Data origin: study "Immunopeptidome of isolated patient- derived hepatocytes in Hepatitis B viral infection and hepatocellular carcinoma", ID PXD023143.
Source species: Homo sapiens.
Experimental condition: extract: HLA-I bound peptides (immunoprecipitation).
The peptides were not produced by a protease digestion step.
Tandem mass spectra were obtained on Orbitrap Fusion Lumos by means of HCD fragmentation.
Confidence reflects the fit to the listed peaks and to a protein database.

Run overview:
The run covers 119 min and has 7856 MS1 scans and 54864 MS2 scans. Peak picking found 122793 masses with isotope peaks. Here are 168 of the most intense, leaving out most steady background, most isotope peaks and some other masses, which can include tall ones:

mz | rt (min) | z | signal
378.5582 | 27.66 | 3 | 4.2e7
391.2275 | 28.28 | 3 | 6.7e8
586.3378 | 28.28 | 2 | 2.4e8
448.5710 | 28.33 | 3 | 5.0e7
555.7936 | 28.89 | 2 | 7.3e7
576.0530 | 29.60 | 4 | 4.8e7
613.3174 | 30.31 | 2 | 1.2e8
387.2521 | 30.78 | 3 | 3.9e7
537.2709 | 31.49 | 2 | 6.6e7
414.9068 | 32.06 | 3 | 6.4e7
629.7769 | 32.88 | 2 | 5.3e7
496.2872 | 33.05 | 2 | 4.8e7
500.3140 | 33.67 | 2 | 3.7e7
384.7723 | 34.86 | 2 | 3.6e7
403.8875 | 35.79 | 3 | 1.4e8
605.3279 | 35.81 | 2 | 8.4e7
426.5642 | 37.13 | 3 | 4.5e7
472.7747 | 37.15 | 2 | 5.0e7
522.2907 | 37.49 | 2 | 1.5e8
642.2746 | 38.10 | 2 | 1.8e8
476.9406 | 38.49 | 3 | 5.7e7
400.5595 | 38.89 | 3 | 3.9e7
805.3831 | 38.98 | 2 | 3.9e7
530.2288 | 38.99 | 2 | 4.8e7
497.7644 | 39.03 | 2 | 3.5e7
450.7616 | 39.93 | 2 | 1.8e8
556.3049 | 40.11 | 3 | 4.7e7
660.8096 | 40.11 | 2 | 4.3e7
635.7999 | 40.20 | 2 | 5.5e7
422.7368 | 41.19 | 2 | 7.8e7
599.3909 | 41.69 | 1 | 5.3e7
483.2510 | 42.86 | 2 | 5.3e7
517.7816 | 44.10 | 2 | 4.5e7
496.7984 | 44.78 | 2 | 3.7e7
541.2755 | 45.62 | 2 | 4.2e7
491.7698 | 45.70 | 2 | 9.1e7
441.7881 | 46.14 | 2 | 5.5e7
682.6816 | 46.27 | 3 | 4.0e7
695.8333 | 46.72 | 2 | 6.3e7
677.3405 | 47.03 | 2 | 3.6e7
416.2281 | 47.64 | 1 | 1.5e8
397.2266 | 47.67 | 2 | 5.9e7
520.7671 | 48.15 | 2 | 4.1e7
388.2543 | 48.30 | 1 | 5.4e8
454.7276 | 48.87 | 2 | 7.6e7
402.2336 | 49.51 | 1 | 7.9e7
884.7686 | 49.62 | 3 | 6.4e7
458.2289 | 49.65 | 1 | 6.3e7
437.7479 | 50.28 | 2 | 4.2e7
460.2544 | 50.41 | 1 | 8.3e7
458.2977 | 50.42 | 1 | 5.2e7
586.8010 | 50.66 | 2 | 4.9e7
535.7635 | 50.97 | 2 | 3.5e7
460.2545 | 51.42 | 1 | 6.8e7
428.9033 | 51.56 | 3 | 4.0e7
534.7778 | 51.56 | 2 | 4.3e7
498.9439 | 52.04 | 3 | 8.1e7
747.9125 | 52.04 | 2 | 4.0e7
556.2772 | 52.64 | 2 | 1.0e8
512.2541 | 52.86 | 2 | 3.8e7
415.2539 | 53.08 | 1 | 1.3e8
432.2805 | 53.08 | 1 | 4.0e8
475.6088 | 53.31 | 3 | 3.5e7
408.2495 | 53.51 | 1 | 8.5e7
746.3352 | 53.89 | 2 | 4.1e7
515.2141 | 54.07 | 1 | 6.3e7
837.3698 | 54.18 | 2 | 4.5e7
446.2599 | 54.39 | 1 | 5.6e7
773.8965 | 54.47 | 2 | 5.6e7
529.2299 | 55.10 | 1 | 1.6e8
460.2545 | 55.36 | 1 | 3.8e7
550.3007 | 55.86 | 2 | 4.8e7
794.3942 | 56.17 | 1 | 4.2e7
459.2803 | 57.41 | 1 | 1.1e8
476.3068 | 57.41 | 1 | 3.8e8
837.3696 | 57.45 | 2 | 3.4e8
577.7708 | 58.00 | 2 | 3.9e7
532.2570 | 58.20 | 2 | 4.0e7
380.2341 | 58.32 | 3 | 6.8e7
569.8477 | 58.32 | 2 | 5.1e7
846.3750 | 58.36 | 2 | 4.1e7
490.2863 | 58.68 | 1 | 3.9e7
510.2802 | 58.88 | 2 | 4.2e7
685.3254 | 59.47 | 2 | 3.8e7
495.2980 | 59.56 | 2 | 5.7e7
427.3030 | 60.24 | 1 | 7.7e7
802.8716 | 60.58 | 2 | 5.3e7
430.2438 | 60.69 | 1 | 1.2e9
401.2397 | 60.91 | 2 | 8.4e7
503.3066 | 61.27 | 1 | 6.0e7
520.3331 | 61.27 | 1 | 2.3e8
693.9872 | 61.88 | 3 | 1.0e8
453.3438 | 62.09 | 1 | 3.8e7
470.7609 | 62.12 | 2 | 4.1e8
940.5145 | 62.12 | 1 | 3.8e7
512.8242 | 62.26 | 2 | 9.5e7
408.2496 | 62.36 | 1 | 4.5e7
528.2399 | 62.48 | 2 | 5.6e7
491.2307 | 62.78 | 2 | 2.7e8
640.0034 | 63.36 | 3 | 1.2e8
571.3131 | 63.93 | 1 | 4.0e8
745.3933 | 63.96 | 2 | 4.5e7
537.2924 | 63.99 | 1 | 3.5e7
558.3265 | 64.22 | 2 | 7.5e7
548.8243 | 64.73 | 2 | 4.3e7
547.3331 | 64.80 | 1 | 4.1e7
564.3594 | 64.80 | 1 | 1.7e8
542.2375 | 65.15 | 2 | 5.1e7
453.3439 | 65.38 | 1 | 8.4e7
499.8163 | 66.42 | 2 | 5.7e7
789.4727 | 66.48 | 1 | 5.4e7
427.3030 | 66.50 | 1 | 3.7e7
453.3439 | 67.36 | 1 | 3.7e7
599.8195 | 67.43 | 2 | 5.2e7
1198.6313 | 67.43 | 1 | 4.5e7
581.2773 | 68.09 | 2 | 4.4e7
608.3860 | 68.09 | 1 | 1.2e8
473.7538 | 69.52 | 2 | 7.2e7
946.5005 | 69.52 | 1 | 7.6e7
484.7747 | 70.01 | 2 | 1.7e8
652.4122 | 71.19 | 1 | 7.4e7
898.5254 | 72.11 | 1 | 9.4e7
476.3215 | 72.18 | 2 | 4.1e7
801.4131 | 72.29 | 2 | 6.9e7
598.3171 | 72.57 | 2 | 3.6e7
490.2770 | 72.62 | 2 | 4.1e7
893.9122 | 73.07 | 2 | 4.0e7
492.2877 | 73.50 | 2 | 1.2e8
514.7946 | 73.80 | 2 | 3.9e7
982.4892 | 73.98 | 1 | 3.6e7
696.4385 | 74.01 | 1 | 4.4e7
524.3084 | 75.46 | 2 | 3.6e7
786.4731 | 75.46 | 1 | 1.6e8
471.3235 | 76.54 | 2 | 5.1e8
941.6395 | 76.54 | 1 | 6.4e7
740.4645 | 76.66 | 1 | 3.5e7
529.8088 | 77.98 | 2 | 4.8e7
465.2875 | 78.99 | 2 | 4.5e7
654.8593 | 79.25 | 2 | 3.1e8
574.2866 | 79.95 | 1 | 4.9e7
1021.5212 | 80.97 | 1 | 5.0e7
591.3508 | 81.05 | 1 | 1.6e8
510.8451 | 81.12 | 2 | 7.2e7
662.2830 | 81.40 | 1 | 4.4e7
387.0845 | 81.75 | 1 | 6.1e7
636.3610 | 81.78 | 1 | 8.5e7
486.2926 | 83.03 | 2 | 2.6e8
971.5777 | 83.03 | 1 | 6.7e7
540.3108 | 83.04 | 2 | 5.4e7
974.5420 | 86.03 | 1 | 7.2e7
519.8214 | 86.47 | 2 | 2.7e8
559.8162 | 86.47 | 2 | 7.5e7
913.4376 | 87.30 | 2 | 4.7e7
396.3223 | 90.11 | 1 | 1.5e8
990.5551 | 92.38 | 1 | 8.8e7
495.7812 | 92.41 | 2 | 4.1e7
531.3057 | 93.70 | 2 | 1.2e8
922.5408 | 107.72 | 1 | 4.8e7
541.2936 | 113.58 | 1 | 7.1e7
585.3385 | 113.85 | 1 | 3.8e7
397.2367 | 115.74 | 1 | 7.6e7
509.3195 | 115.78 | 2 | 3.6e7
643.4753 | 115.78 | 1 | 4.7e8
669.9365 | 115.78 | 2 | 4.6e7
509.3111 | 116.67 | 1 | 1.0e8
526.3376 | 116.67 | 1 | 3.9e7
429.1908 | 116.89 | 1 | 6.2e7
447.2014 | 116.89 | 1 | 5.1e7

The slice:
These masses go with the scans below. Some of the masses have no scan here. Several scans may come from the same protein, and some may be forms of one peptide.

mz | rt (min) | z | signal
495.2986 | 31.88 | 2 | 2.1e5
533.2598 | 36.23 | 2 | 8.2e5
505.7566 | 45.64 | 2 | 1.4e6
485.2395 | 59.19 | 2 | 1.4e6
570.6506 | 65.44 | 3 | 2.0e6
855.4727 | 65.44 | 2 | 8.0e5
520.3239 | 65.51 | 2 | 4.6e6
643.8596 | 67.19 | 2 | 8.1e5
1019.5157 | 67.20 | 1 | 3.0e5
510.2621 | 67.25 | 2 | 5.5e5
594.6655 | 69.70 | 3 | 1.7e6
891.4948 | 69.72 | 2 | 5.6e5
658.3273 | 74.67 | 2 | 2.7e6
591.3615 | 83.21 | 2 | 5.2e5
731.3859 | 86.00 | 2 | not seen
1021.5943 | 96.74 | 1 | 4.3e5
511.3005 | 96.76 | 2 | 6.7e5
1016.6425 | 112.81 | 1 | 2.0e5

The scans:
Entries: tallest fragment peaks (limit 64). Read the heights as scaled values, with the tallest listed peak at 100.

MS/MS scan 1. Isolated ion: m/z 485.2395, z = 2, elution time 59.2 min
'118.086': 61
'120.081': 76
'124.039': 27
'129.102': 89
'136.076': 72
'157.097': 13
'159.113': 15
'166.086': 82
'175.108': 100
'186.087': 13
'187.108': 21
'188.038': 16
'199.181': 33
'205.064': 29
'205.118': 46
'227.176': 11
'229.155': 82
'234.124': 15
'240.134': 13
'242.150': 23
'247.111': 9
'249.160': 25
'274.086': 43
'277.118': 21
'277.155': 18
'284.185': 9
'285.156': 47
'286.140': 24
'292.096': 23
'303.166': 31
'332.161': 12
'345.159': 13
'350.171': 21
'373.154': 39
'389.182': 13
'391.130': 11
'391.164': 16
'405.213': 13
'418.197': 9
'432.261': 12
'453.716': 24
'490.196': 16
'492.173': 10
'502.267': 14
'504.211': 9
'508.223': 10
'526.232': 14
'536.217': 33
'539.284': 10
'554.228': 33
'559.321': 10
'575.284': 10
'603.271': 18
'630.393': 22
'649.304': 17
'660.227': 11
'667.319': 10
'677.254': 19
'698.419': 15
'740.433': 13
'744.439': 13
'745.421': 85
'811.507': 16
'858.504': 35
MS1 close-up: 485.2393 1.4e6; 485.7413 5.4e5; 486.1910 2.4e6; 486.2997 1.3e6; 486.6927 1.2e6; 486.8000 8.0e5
Interpreted peaks: 175.11 y2, 136.08 imm(Y), 118.09 y1, 285.16 y3-H2O, 274.09 b3-H2O, 373.15 b4-H2O, 536.22 b5-H2O, 554.23 b5, 303.17 y3, 205.06 b2, 286.14 y3-NH3, 292.10 b3, 350.17 internal SVY, 649.30 b6-H2O, 391.16 b4, 526.23 a5, 157.10 y2-H2O, 405.21 internal YIQ, 332.16 internal SVY-H2O, 667.32 b6
Best match: GM[+15.9949]SVYIQGV
Conf.: 99%
Protein: Galectin-4 (LGALS4, P56470)

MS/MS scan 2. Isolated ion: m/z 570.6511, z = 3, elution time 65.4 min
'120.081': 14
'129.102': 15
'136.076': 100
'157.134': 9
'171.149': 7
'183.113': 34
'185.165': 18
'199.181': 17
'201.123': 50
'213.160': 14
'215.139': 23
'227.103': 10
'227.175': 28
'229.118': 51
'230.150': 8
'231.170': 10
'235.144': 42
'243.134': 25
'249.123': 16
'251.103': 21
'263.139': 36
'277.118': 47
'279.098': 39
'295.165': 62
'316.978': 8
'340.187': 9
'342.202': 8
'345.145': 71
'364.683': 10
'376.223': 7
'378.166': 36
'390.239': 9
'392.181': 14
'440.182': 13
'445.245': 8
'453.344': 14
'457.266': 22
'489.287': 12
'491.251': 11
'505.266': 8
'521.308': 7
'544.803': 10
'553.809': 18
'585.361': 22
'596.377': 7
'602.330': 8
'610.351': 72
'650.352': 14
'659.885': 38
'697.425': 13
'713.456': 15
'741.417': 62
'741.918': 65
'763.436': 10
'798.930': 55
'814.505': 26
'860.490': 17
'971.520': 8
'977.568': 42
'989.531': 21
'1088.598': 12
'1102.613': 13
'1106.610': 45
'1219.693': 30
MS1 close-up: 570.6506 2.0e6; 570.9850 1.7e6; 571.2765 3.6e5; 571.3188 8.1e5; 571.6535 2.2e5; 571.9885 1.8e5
Interpreted peaks: 136.08 imm(Y), 610.35 y10^2, 741.92 y12^2 isotope, 741.42 y12^2, 798.93 y13^2, 229.12 b2, 201.12 a2, 1106.61 y9, 235.14 internal YV-CO, 977.57 y8, 279.10 internal DY, 659.89 y11^2, 263.14 internal YV, 378.17 internal DYV, 1219.69 y10, 814.51 y7, 243.13 internal IE, 215.14 internal IE-CO, 457.27 y4, 585.36 y5, 251.10 internal DY-CO, 553.81 y9^2, 713.46 y6, 392.18 b3, 213.16 y2-H2O, 1088.60 y9-H2O, 489.29 y8^2, 491.25 b4, 231.17 y2, 544.80 y9-H2O^2, 227.10 internal PE, 340.19 internal PEL, 230.15 internal TK, 342.20 y3-H2O, 505.27 internal YVIE, 521.31 internal YTKK, 376.22 internal YVI
Best match: LDYVIEYTKKPELV
Conf.: 99%
Protein: Carnitine O-acetyltransferase (CRAT, P43155)

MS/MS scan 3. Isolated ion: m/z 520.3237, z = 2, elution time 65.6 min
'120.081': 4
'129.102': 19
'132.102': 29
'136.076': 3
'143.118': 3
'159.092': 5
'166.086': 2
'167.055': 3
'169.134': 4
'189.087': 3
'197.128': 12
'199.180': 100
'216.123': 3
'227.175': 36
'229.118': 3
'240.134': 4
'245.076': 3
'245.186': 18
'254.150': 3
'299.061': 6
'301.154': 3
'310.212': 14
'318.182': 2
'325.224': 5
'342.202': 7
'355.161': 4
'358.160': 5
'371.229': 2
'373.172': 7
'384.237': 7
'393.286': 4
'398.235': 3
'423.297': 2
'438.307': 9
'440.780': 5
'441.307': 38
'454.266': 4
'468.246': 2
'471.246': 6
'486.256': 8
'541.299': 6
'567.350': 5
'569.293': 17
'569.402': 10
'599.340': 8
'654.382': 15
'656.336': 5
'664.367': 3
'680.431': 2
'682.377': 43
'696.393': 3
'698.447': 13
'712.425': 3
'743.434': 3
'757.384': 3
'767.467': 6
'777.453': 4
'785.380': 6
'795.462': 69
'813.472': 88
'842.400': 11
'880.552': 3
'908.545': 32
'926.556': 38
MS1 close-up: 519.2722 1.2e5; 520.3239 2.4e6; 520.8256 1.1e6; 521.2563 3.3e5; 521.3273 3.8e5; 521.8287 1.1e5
Interpreted peaks: 199.18 a2, 813.47 y7, 795.46 b7, 926.56 y8, 441.31 y4, 227.18 b2, 908.55 b8, 132.10 y1, 245.19 y2, 310.21 internal PVI, 698.45 y6, 197.13 internal PV, 569.40 y5, 438.31 internal KPVI, 486.26 internal LDEK, 599.34 b5, 373.17 internal DEK, 342.20 b3, 767.47 a7, 471.25 b4, 325.22 internal KPV, 358.16 internal LDE, 169.13 internal PV-CO, 777.45 b7-H2O, 355.16 internal DEK-H2O, 454.27 internal EKPV, 880.55 a8, 696.39 b6, 398.24 b7^2, 229.12 internal LD, 245.08 internal DE, 680.43 y6-H2O, 423.30 y4-H2O
Best match: ILDEKPVII
Conf.: 99%
Protein: ATP-binding cassette sub-family A member 6 (ABCA6, Q8N139)

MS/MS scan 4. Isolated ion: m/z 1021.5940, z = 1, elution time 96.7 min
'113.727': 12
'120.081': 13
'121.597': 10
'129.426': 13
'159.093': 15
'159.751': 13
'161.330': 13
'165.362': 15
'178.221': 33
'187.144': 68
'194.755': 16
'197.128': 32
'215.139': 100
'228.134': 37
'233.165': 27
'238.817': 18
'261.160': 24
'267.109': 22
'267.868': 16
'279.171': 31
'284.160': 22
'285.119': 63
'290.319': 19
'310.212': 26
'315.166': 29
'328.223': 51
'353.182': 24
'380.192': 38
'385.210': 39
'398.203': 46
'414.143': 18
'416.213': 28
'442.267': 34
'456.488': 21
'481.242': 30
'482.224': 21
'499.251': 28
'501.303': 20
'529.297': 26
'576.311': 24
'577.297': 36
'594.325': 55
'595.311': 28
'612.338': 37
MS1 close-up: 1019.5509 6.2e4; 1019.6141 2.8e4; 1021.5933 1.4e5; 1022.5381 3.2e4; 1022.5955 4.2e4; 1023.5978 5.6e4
Interpreted peaks: 215.14 b2, 187.14 a2, 328.22 b3, 612.34 b6-H2O, 442.27 b4, 279.17 y2, 315.17 internal LNS, 416.21 internal LNST, 529.30 b5, 261.16 y2-H2O, 501.30 a5, 120.08 imm(F)
Best match: TLLNSTLFL
Conf.: 98%
Protein: Protrudin (ZFYVE27, Q5T4F4)

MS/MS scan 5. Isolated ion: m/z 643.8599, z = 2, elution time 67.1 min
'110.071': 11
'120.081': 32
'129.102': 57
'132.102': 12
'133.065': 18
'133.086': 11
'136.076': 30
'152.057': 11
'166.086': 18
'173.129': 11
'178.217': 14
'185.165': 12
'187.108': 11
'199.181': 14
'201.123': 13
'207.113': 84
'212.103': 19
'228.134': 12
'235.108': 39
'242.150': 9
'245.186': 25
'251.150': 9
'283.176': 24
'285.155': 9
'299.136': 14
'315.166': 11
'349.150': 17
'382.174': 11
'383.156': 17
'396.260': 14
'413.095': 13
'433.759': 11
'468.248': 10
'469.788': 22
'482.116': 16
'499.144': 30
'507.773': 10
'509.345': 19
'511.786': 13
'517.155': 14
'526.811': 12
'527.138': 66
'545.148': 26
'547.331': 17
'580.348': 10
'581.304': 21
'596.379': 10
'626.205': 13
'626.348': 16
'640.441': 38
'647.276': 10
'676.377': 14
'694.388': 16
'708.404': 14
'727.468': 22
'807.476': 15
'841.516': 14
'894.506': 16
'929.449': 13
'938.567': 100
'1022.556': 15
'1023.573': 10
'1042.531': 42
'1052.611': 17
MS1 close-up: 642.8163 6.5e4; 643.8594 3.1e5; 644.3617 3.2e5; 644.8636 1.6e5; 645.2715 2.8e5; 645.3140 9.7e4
Interpreted peaks: 938.57 y9, 207.11 a2, 1042.53 b10, 235.11 b2, 640.44 y6, 120.08 imm(F), 245.19 y2, 283.18 internal PGK, 727.47 y7, 469.79 y9^2, 581.30 internal PNSPGK, 509.35 internal PGKIL, 349.15 b3, 1052.61 y10, 841.52 y8, 396.26 internal PGKI, 299.14 internal PNS, 929.45 b9, 526.81 y10^2, 132.10 y1, 647.28 b6
Best match: SFNPNSPGKILL
Conf.: 99%
Protein: Serum paraoxonase/arylesterase 1 (PON1, P27169)

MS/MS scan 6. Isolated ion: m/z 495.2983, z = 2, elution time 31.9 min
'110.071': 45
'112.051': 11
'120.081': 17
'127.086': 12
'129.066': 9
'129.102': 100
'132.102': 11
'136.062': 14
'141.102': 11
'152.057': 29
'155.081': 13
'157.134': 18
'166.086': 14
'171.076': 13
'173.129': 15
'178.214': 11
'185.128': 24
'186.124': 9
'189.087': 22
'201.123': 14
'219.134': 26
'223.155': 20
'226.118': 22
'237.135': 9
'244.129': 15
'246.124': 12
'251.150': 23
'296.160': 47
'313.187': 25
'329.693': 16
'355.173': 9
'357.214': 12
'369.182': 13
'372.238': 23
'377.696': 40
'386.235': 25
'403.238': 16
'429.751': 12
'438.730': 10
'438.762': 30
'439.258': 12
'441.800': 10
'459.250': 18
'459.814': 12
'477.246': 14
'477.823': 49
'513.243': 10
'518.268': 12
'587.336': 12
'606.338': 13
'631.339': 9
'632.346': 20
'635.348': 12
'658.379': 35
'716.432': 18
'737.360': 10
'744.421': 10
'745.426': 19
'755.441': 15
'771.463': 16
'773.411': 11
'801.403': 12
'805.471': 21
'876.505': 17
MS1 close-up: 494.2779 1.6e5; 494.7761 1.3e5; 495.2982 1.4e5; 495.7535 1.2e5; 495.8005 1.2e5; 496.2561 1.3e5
Interpreted peaks: 110.07 imm(H), 658.38 b6, 219.13 y2, 386.24 b7^2, 185.13 b2, 805.47 y7, 157.13 a2, 876.51 y8, 329.69 b6^2, 403.24 y7^2, 771.46 b7, 201.12 y2-H2O, 606.34 y5, 429.75 b8^2, 132.10 y1
Best match: IAAKHHISI
Conf.: 99%
Protein: Alpha-soluble NSF attachment protein (NAPA, P54920)

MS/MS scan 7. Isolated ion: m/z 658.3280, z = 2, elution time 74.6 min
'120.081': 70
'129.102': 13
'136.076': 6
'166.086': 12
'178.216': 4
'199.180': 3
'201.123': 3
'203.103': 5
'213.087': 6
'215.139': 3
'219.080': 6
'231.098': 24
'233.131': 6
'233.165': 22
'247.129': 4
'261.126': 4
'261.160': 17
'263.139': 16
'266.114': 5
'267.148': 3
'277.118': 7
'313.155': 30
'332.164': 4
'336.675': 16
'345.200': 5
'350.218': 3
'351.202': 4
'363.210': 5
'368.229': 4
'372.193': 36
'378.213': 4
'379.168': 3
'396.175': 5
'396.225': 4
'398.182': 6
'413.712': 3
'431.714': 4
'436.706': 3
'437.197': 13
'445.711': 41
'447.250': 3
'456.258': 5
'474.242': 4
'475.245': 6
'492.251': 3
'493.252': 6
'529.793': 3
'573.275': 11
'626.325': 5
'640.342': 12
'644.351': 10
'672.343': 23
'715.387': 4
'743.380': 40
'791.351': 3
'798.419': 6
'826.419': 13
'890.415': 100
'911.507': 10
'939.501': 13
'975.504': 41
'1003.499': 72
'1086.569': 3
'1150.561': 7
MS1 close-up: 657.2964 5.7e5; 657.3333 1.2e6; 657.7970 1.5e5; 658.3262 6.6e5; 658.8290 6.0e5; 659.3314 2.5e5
Interpreted peaks: 890.42 b8, 1003.50 b9, 120.08 imm(F), 975.50 a9, 445.71 b8^2, 743.38 b7, 372.19 b7^2, 313.16 y2, 672.34 b6, 233.17 internal IF-CO, 261.16 internal IF, 336.68 b6^2, 939.50 b9-CH4SO, 826.42 b8-CH4SO, 437.20 b8-NH3^2, 166.09 y1, 573.28 b5, 644.35 a6, 1150.56 b10, 493.25 b9-H2O^2, 219.08 internal AM[+15.9949], 233.13 internal M[+15.9949]I-CO, 626.33 p-CH4SO^2, 715.39 a7, 261.13 internal M[+15.9949]I, 332.16 internal AM[+15.9949]I, 436.71 b8-H2O^2, 1086.57 b10-CH4SO
Best match: RSSQNVAM[+15.9949]IFF
Conf.: 99%
Protein: Corticotropin-releasing factor-binding protein (CRHBP, P24387)

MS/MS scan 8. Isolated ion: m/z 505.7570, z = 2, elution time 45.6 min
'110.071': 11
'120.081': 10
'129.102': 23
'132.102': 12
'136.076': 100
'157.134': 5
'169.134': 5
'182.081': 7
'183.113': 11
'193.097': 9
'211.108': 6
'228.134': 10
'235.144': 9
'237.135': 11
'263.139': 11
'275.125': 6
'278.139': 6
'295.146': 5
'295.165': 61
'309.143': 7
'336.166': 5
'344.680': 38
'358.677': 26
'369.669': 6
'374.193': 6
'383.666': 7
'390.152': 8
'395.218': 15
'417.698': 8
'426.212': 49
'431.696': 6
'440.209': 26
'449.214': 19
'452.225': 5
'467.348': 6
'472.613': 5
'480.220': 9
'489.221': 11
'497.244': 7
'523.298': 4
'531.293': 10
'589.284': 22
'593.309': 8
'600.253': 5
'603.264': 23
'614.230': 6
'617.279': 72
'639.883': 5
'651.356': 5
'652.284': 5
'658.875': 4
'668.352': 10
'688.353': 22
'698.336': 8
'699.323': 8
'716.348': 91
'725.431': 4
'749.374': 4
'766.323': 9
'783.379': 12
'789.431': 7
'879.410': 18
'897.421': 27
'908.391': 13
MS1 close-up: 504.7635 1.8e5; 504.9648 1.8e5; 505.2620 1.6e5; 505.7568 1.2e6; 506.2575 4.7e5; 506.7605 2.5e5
Interpreted peaks: 136.08 imm(Y), 716.35 b6, 617.28 b5, 295.17 y2, 897.42 y7, 440.21 b7^2, 358.68 b6^2, 589.28 a5, 688.35 a6, 449.21 y7^2, 879.41 b7, 783.38 y6, 132.10 y1, 489.22 internal DHHV, 237.14 internal HV, 263.14 internal VY, 110.07 imm(H), 668.35 y5, 531.29 y4, 228.13 b2, 235.14 internal VY-CO, 480.22 b4, 390.15 internal DHH, 699.32 b6-NH3, 698.34 b6-H2O, 309.14 b5^2, 497.24 p-NH3^2, 275.13 internal HH, 374.19 internal HHV, 431.70 b7-NH3^2, 211.11 b2-NH3, 452.23 a4, 600.25 b5-NH3
Best match: LNDHHVYL
Conf.: 99%
Protein: Fructose-bisphosphate aldolase B (ALDOB, P05062)

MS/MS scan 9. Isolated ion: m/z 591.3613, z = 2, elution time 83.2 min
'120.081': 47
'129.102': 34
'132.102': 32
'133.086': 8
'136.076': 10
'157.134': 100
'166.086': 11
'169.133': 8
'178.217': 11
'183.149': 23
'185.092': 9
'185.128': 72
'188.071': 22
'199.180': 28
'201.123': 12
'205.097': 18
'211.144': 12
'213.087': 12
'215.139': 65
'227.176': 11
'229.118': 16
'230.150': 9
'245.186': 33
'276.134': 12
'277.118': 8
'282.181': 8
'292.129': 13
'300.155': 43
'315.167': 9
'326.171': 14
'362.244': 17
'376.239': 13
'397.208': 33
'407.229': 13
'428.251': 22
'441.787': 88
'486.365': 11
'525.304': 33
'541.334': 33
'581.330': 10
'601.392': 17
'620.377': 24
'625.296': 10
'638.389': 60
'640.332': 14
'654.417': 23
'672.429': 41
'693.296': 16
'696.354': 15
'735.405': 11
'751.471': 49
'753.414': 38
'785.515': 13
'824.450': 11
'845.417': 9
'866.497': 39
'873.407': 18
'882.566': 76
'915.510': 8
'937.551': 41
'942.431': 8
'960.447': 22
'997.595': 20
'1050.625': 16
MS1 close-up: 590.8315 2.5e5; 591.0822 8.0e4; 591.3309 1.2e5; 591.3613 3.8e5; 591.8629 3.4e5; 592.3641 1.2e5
Interpreted peaks: 157.13 a2, 441.79 y8^2, 882.57 y8, 185.13 b2, 638.39 internal PLADKI, 300.16 b3, 672.43 y6, 397.21 b4, 245.19 y2, 525.30 internal PLADK, 132.10 y1, 183.15 internal PL-CO, 654.42 y6-H2O, 428.25 internal LADK, 997.60 y9, 601.39 y5, 229.12 internal LD, 1050.63 b10, 696.35 b7, 326.17 internal LDP, 785.52 y7, 211.14 internal PL, 213.09 internal DP, 201.12 internal LD-CO, 824.45 b8, 486.37 y4, 227.18 y2-H2O, 581.33 b6, 185.09 internal DP-CO, 315.17 internal ADK, 282.18 internal PLA
Best match: ALDPLADKILI
Conf.: 99%
Protein: Cardiolipin synthase (CMP-forming) (CRLS1, Q9UJA2)

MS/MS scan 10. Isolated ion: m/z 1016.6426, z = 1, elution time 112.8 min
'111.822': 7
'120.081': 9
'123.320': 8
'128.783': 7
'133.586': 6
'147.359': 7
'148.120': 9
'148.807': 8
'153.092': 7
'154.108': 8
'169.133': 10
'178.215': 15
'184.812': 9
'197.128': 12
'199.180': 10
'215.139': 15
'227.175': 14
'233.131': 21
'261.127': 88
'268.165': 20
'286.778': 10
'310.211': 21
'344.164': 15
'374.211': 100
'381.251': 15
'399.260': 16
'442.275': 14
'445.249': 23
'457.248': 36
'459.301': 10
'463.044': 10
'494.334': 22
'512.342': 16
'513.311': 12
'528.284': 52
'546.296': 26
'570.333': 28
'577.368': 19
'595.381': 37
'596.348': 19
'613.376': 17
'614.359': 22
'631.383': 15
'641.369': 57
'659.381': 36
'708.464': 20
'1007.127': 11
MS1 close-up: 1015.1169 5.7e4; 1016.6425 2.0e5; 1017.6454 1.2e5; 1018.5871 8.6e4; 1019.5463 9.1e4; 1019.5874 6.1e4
Interpreted peaks: 374.21 b3, 261.13 b2, 641.37 b6-H2O, 528.28 b5-H2O, 595.38 b6-CH4SO, 659.38 b6, 546.30 b5, 445.25 b4, 233.13 a2, 310.21 b3-CH4SO, 708.46 b7-CH4SO, 399.26 internal LLAT, 215.14 internal TL, 631.38 a6, 381.25 b4-CH4SO, 227.18 y2-H2O, 197.13 b2-CH4SO
Best match: M[+15.9949]LLATLLLL
Conf.: 99%
Protein: Low-density lipoprotein receptor-related protein 10 (LRP10, Q7Z4F1)

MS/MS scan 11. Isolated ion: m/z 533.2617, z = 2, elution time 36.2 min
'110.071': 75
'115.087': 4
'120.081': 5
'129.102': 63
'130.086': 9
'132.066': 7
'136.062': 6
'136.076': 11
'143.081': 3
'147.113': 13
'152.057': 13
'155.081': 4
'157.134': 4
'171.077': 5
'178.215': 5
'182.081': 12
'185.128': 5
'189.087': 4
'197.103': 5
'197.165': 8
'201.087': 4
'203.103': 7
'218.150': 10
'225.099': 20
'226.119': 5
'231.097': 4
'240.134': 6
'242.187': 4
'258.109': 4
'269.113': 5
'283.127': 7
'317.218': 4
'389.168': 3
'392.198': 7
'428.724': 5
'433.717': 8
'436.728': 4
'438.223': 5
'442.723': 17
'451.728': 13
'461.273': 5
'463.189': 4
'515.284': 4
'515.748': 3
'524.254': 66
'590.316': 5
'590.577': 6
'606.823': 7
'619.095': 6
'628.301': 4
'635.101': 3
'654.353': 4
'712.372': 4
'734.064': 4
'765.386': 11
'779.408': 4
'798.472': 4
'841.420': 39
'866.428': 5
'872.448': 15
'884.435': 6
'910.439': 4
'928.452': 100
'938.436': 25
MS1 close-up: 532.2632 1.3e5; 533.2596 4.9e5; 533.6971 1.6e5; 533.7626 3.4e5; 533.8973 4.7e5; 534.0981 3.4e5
Interpreted peaks: 928.45 y8, 110.07 imm(H), 524.25 p-H2O^2, 841.42 y7, 225.10 b2, 442.72 b8^2, 182.08 y1, 136.08 imm(Y), 765.39 b7-H2O, 433.72 b8-H2O^2, 392.20 b7^2, 283.13 y2, 203.10 internal TT, 884.44 b8, 197.10 a2, 866.43 b8-H2O, 120.08 imm(F), 438.22 b4, 910.44 y8-H2O, 628.30 y5
Best match: HSGRPFTTY
Conf.: 95%
Protein: Ficolin-3 (FCN3, O75636)

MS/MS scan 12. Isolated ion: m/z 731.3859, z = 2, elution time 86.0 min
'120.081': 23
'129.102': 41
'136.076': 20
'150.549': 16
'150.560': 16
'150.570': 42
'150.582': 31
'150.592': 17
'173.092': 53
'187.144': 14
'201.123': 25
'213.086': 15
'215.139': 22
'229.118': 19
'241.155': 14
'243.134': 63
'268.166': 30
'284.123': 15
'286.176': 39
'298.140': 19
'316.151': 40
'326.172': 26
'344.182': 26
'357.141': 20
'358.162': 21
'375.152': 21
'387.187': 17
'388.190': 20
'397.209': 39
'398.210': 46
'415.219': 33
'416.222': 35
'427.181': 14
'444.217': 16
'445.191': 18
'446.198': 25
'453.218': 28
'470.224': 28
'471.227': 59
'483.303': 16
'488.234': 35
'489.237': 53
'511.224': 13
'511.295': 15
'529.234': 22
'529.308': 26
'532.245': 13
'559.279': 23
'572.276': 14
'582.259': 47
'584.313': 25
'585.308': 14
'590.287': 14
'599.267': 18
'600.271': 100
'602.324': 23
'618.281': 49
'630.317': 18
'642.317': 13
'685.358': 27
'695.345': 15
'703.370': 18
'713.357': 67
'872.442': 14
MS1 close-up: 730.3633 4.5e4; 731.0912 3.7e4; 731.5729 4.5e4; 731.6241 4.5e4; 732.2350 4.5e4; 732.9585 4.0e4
Interpreted peaks: no assignments
Best match: not identified

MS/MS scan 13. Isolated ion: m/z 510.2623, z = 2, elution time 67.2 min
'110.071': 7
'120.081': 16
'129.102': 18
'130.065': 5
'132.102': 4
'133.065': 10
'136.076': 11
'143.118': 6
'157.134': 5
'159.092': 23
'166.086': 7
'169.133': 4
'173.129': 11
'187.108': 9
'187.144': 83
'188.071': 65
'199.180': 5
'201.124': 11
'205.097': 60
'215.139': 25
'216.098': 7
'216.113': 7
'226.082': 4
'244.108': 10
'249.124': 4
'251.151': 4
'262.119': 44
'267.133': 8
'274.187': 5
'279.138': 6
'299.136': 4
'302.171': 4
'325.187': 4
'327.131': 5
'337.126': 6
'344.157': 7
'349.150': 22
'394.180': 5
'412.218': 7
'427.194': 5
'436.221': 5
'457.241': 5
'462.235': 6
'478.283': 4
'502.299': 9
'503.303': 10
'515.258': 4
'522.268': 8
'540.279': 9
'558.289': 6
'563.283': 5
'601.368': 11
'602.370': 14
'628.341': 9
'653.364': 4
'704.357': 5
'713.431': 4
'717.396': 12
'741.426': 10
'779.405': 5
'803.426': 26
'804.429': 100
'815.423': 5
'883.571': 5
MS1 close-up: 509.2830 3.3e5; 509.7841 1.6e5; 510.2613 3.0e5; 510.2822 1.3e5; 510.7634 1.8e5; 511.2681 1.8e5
Interpreted peaks: 205.10 y1, 262.12 y2, 159.09 imm(W), 349.15 y3, 173.13 a2, 201.12 b2, 244.11 y2-H2O, 540.28 b6-H2O, 344.16 internal SQGA, 558.29 b6, 462.24 y4, 563.28 y5, 457.24 b5, 815.42 b9, 653.36 b7-H2O
Best match: LSQGATLSGW
Conf.: 99%
Protein: Ficolin-3 (FCN3, O75636)
Probably co-isolated: TLSDVLDRV (2+), giving 215.14 b2, 274.19 y2, 302.17 b3, 502.30 y4, 601.37 y5, 803.43 y7

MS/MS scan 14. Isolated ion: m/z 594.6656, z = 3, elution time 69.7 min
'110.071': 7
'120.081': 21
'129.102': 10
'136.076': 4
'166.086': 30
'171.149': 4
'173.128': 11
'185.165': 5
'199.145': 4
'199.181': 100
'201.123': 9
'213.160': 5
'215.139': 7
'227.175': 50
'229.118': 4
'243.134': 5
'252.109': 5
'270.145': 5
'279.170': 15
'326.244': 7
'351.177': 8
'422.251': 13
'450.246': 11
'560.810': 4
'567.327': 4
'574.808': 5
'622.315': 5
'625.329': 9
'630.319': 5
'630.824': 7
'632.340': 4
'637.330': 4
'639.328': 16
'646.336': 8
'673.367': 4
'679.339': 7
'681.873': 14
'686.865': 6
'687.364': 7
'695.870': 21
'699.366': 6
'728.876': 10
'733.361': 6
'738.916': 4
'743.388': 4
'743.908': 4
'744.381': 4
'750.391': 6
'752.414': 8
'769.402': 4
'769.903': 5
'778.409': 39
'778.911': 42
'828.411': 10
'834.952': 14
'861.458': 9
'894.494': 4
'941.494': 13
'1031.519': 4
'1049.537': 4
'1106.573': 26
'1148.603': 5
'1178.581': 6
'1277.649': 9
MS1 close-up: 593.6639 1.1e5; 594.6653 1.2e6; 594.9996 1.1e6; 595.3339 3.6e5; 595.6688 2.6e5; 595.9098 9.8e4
Interpreted peaks: 199.18 a2, 227.18 b2, 778.91 y14^2 isotope, 778.41 y14^2, 166.09 y1, 1106.57 y10, 120.08 imm(F), 279.17 y2, 834.95 y15^2, 450.25 internal VVNH, 173.13 internal TV-CO, 728.88 y13^2, 201.12 internal TV, 752.41 b14^2, 351.18 internal VNH, 326.24 b3, 679.34 y12^2, 110.07 imm(H), 215.14 internal EL-CO, 252.11 internal NH, 622.32 y11^2, 185.17 internal LV-CO, 243.13 internal EL, 769.90 y14-NH3^2, 213.16 internal LV, 229.12 internal VE, 769.40 y14-H2O^2, 199.15 internal VV, 894.49 y8, 171.15 internal VV-CO
Best match: LLVVNHPDAKSTVELF
Conf.: 99%
Protein: Serum paraoxonase/arylesterase 1 (PON1, P27169)

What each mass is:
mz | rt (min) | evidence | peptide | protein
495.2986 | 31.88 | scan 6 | IAAKHHISI | NAPA
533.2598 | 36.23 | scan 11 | HSGRPFTTY | FCN3
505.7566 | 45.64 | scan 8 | LNDHHVYL | ALDOB
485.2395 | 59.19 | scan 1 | GM[+15.9949]SVYIQGV | LGALS4
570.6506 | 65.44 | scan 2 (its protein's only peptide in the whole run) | LDYVIEYTKKPELV | CRAT (rests on one peptide)
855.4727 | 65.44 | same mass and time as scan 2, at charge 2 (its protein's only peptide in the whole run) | LDYVIEYTKKPELV | CRAT (rests on one peptide)
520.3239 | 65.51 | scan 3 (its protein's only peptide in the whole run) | ILDEKPVII | ABCA6 (rests on one peptide)
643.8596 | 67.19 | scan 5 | SFNPNSPGKILL | PON1
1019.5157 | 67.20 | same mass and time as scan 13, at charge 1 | LSQGATLSGW | FCN3
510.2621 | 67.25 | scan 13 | LSQGATLSGW | FCN3
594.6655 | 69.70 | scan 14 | LLVVNHPDAKSTVELF | PON1
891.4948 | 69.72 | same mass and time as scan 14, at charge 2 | LLVVNHPDAKSTVELF | PON1
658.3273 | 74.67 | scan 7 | RSSQNVAM[+15.9949]IFF | CRHBP
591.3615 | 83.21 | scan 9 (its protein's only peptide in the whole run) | ALDPLADKILI | CRLS1 (rests on one peptide)
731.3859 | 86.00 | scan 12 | unassigned | -
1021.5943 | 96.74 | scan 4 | TLLNSTLFL | ZFYVE27
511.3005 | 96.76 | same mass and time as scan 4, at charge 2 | TLLNSTLFL | ZFYVE27
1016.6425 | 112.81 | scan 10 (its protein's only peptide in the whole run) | M[+15.9949]LLATLLLL | LRP10 (rests on one peptide)

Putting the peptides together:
- Scans 5 and 14: 2 peptides of Serum paraoxonase/arylesterase 1 (PON1, P27169). These scans cover residues 76-87 and 129-144 of its 355 residues.
- Scans 11 and 13: 2 peptides of Ficolin-3 (FCN3, O75636). These scans cover residues 97-106 and 226-234 of its 299 residues.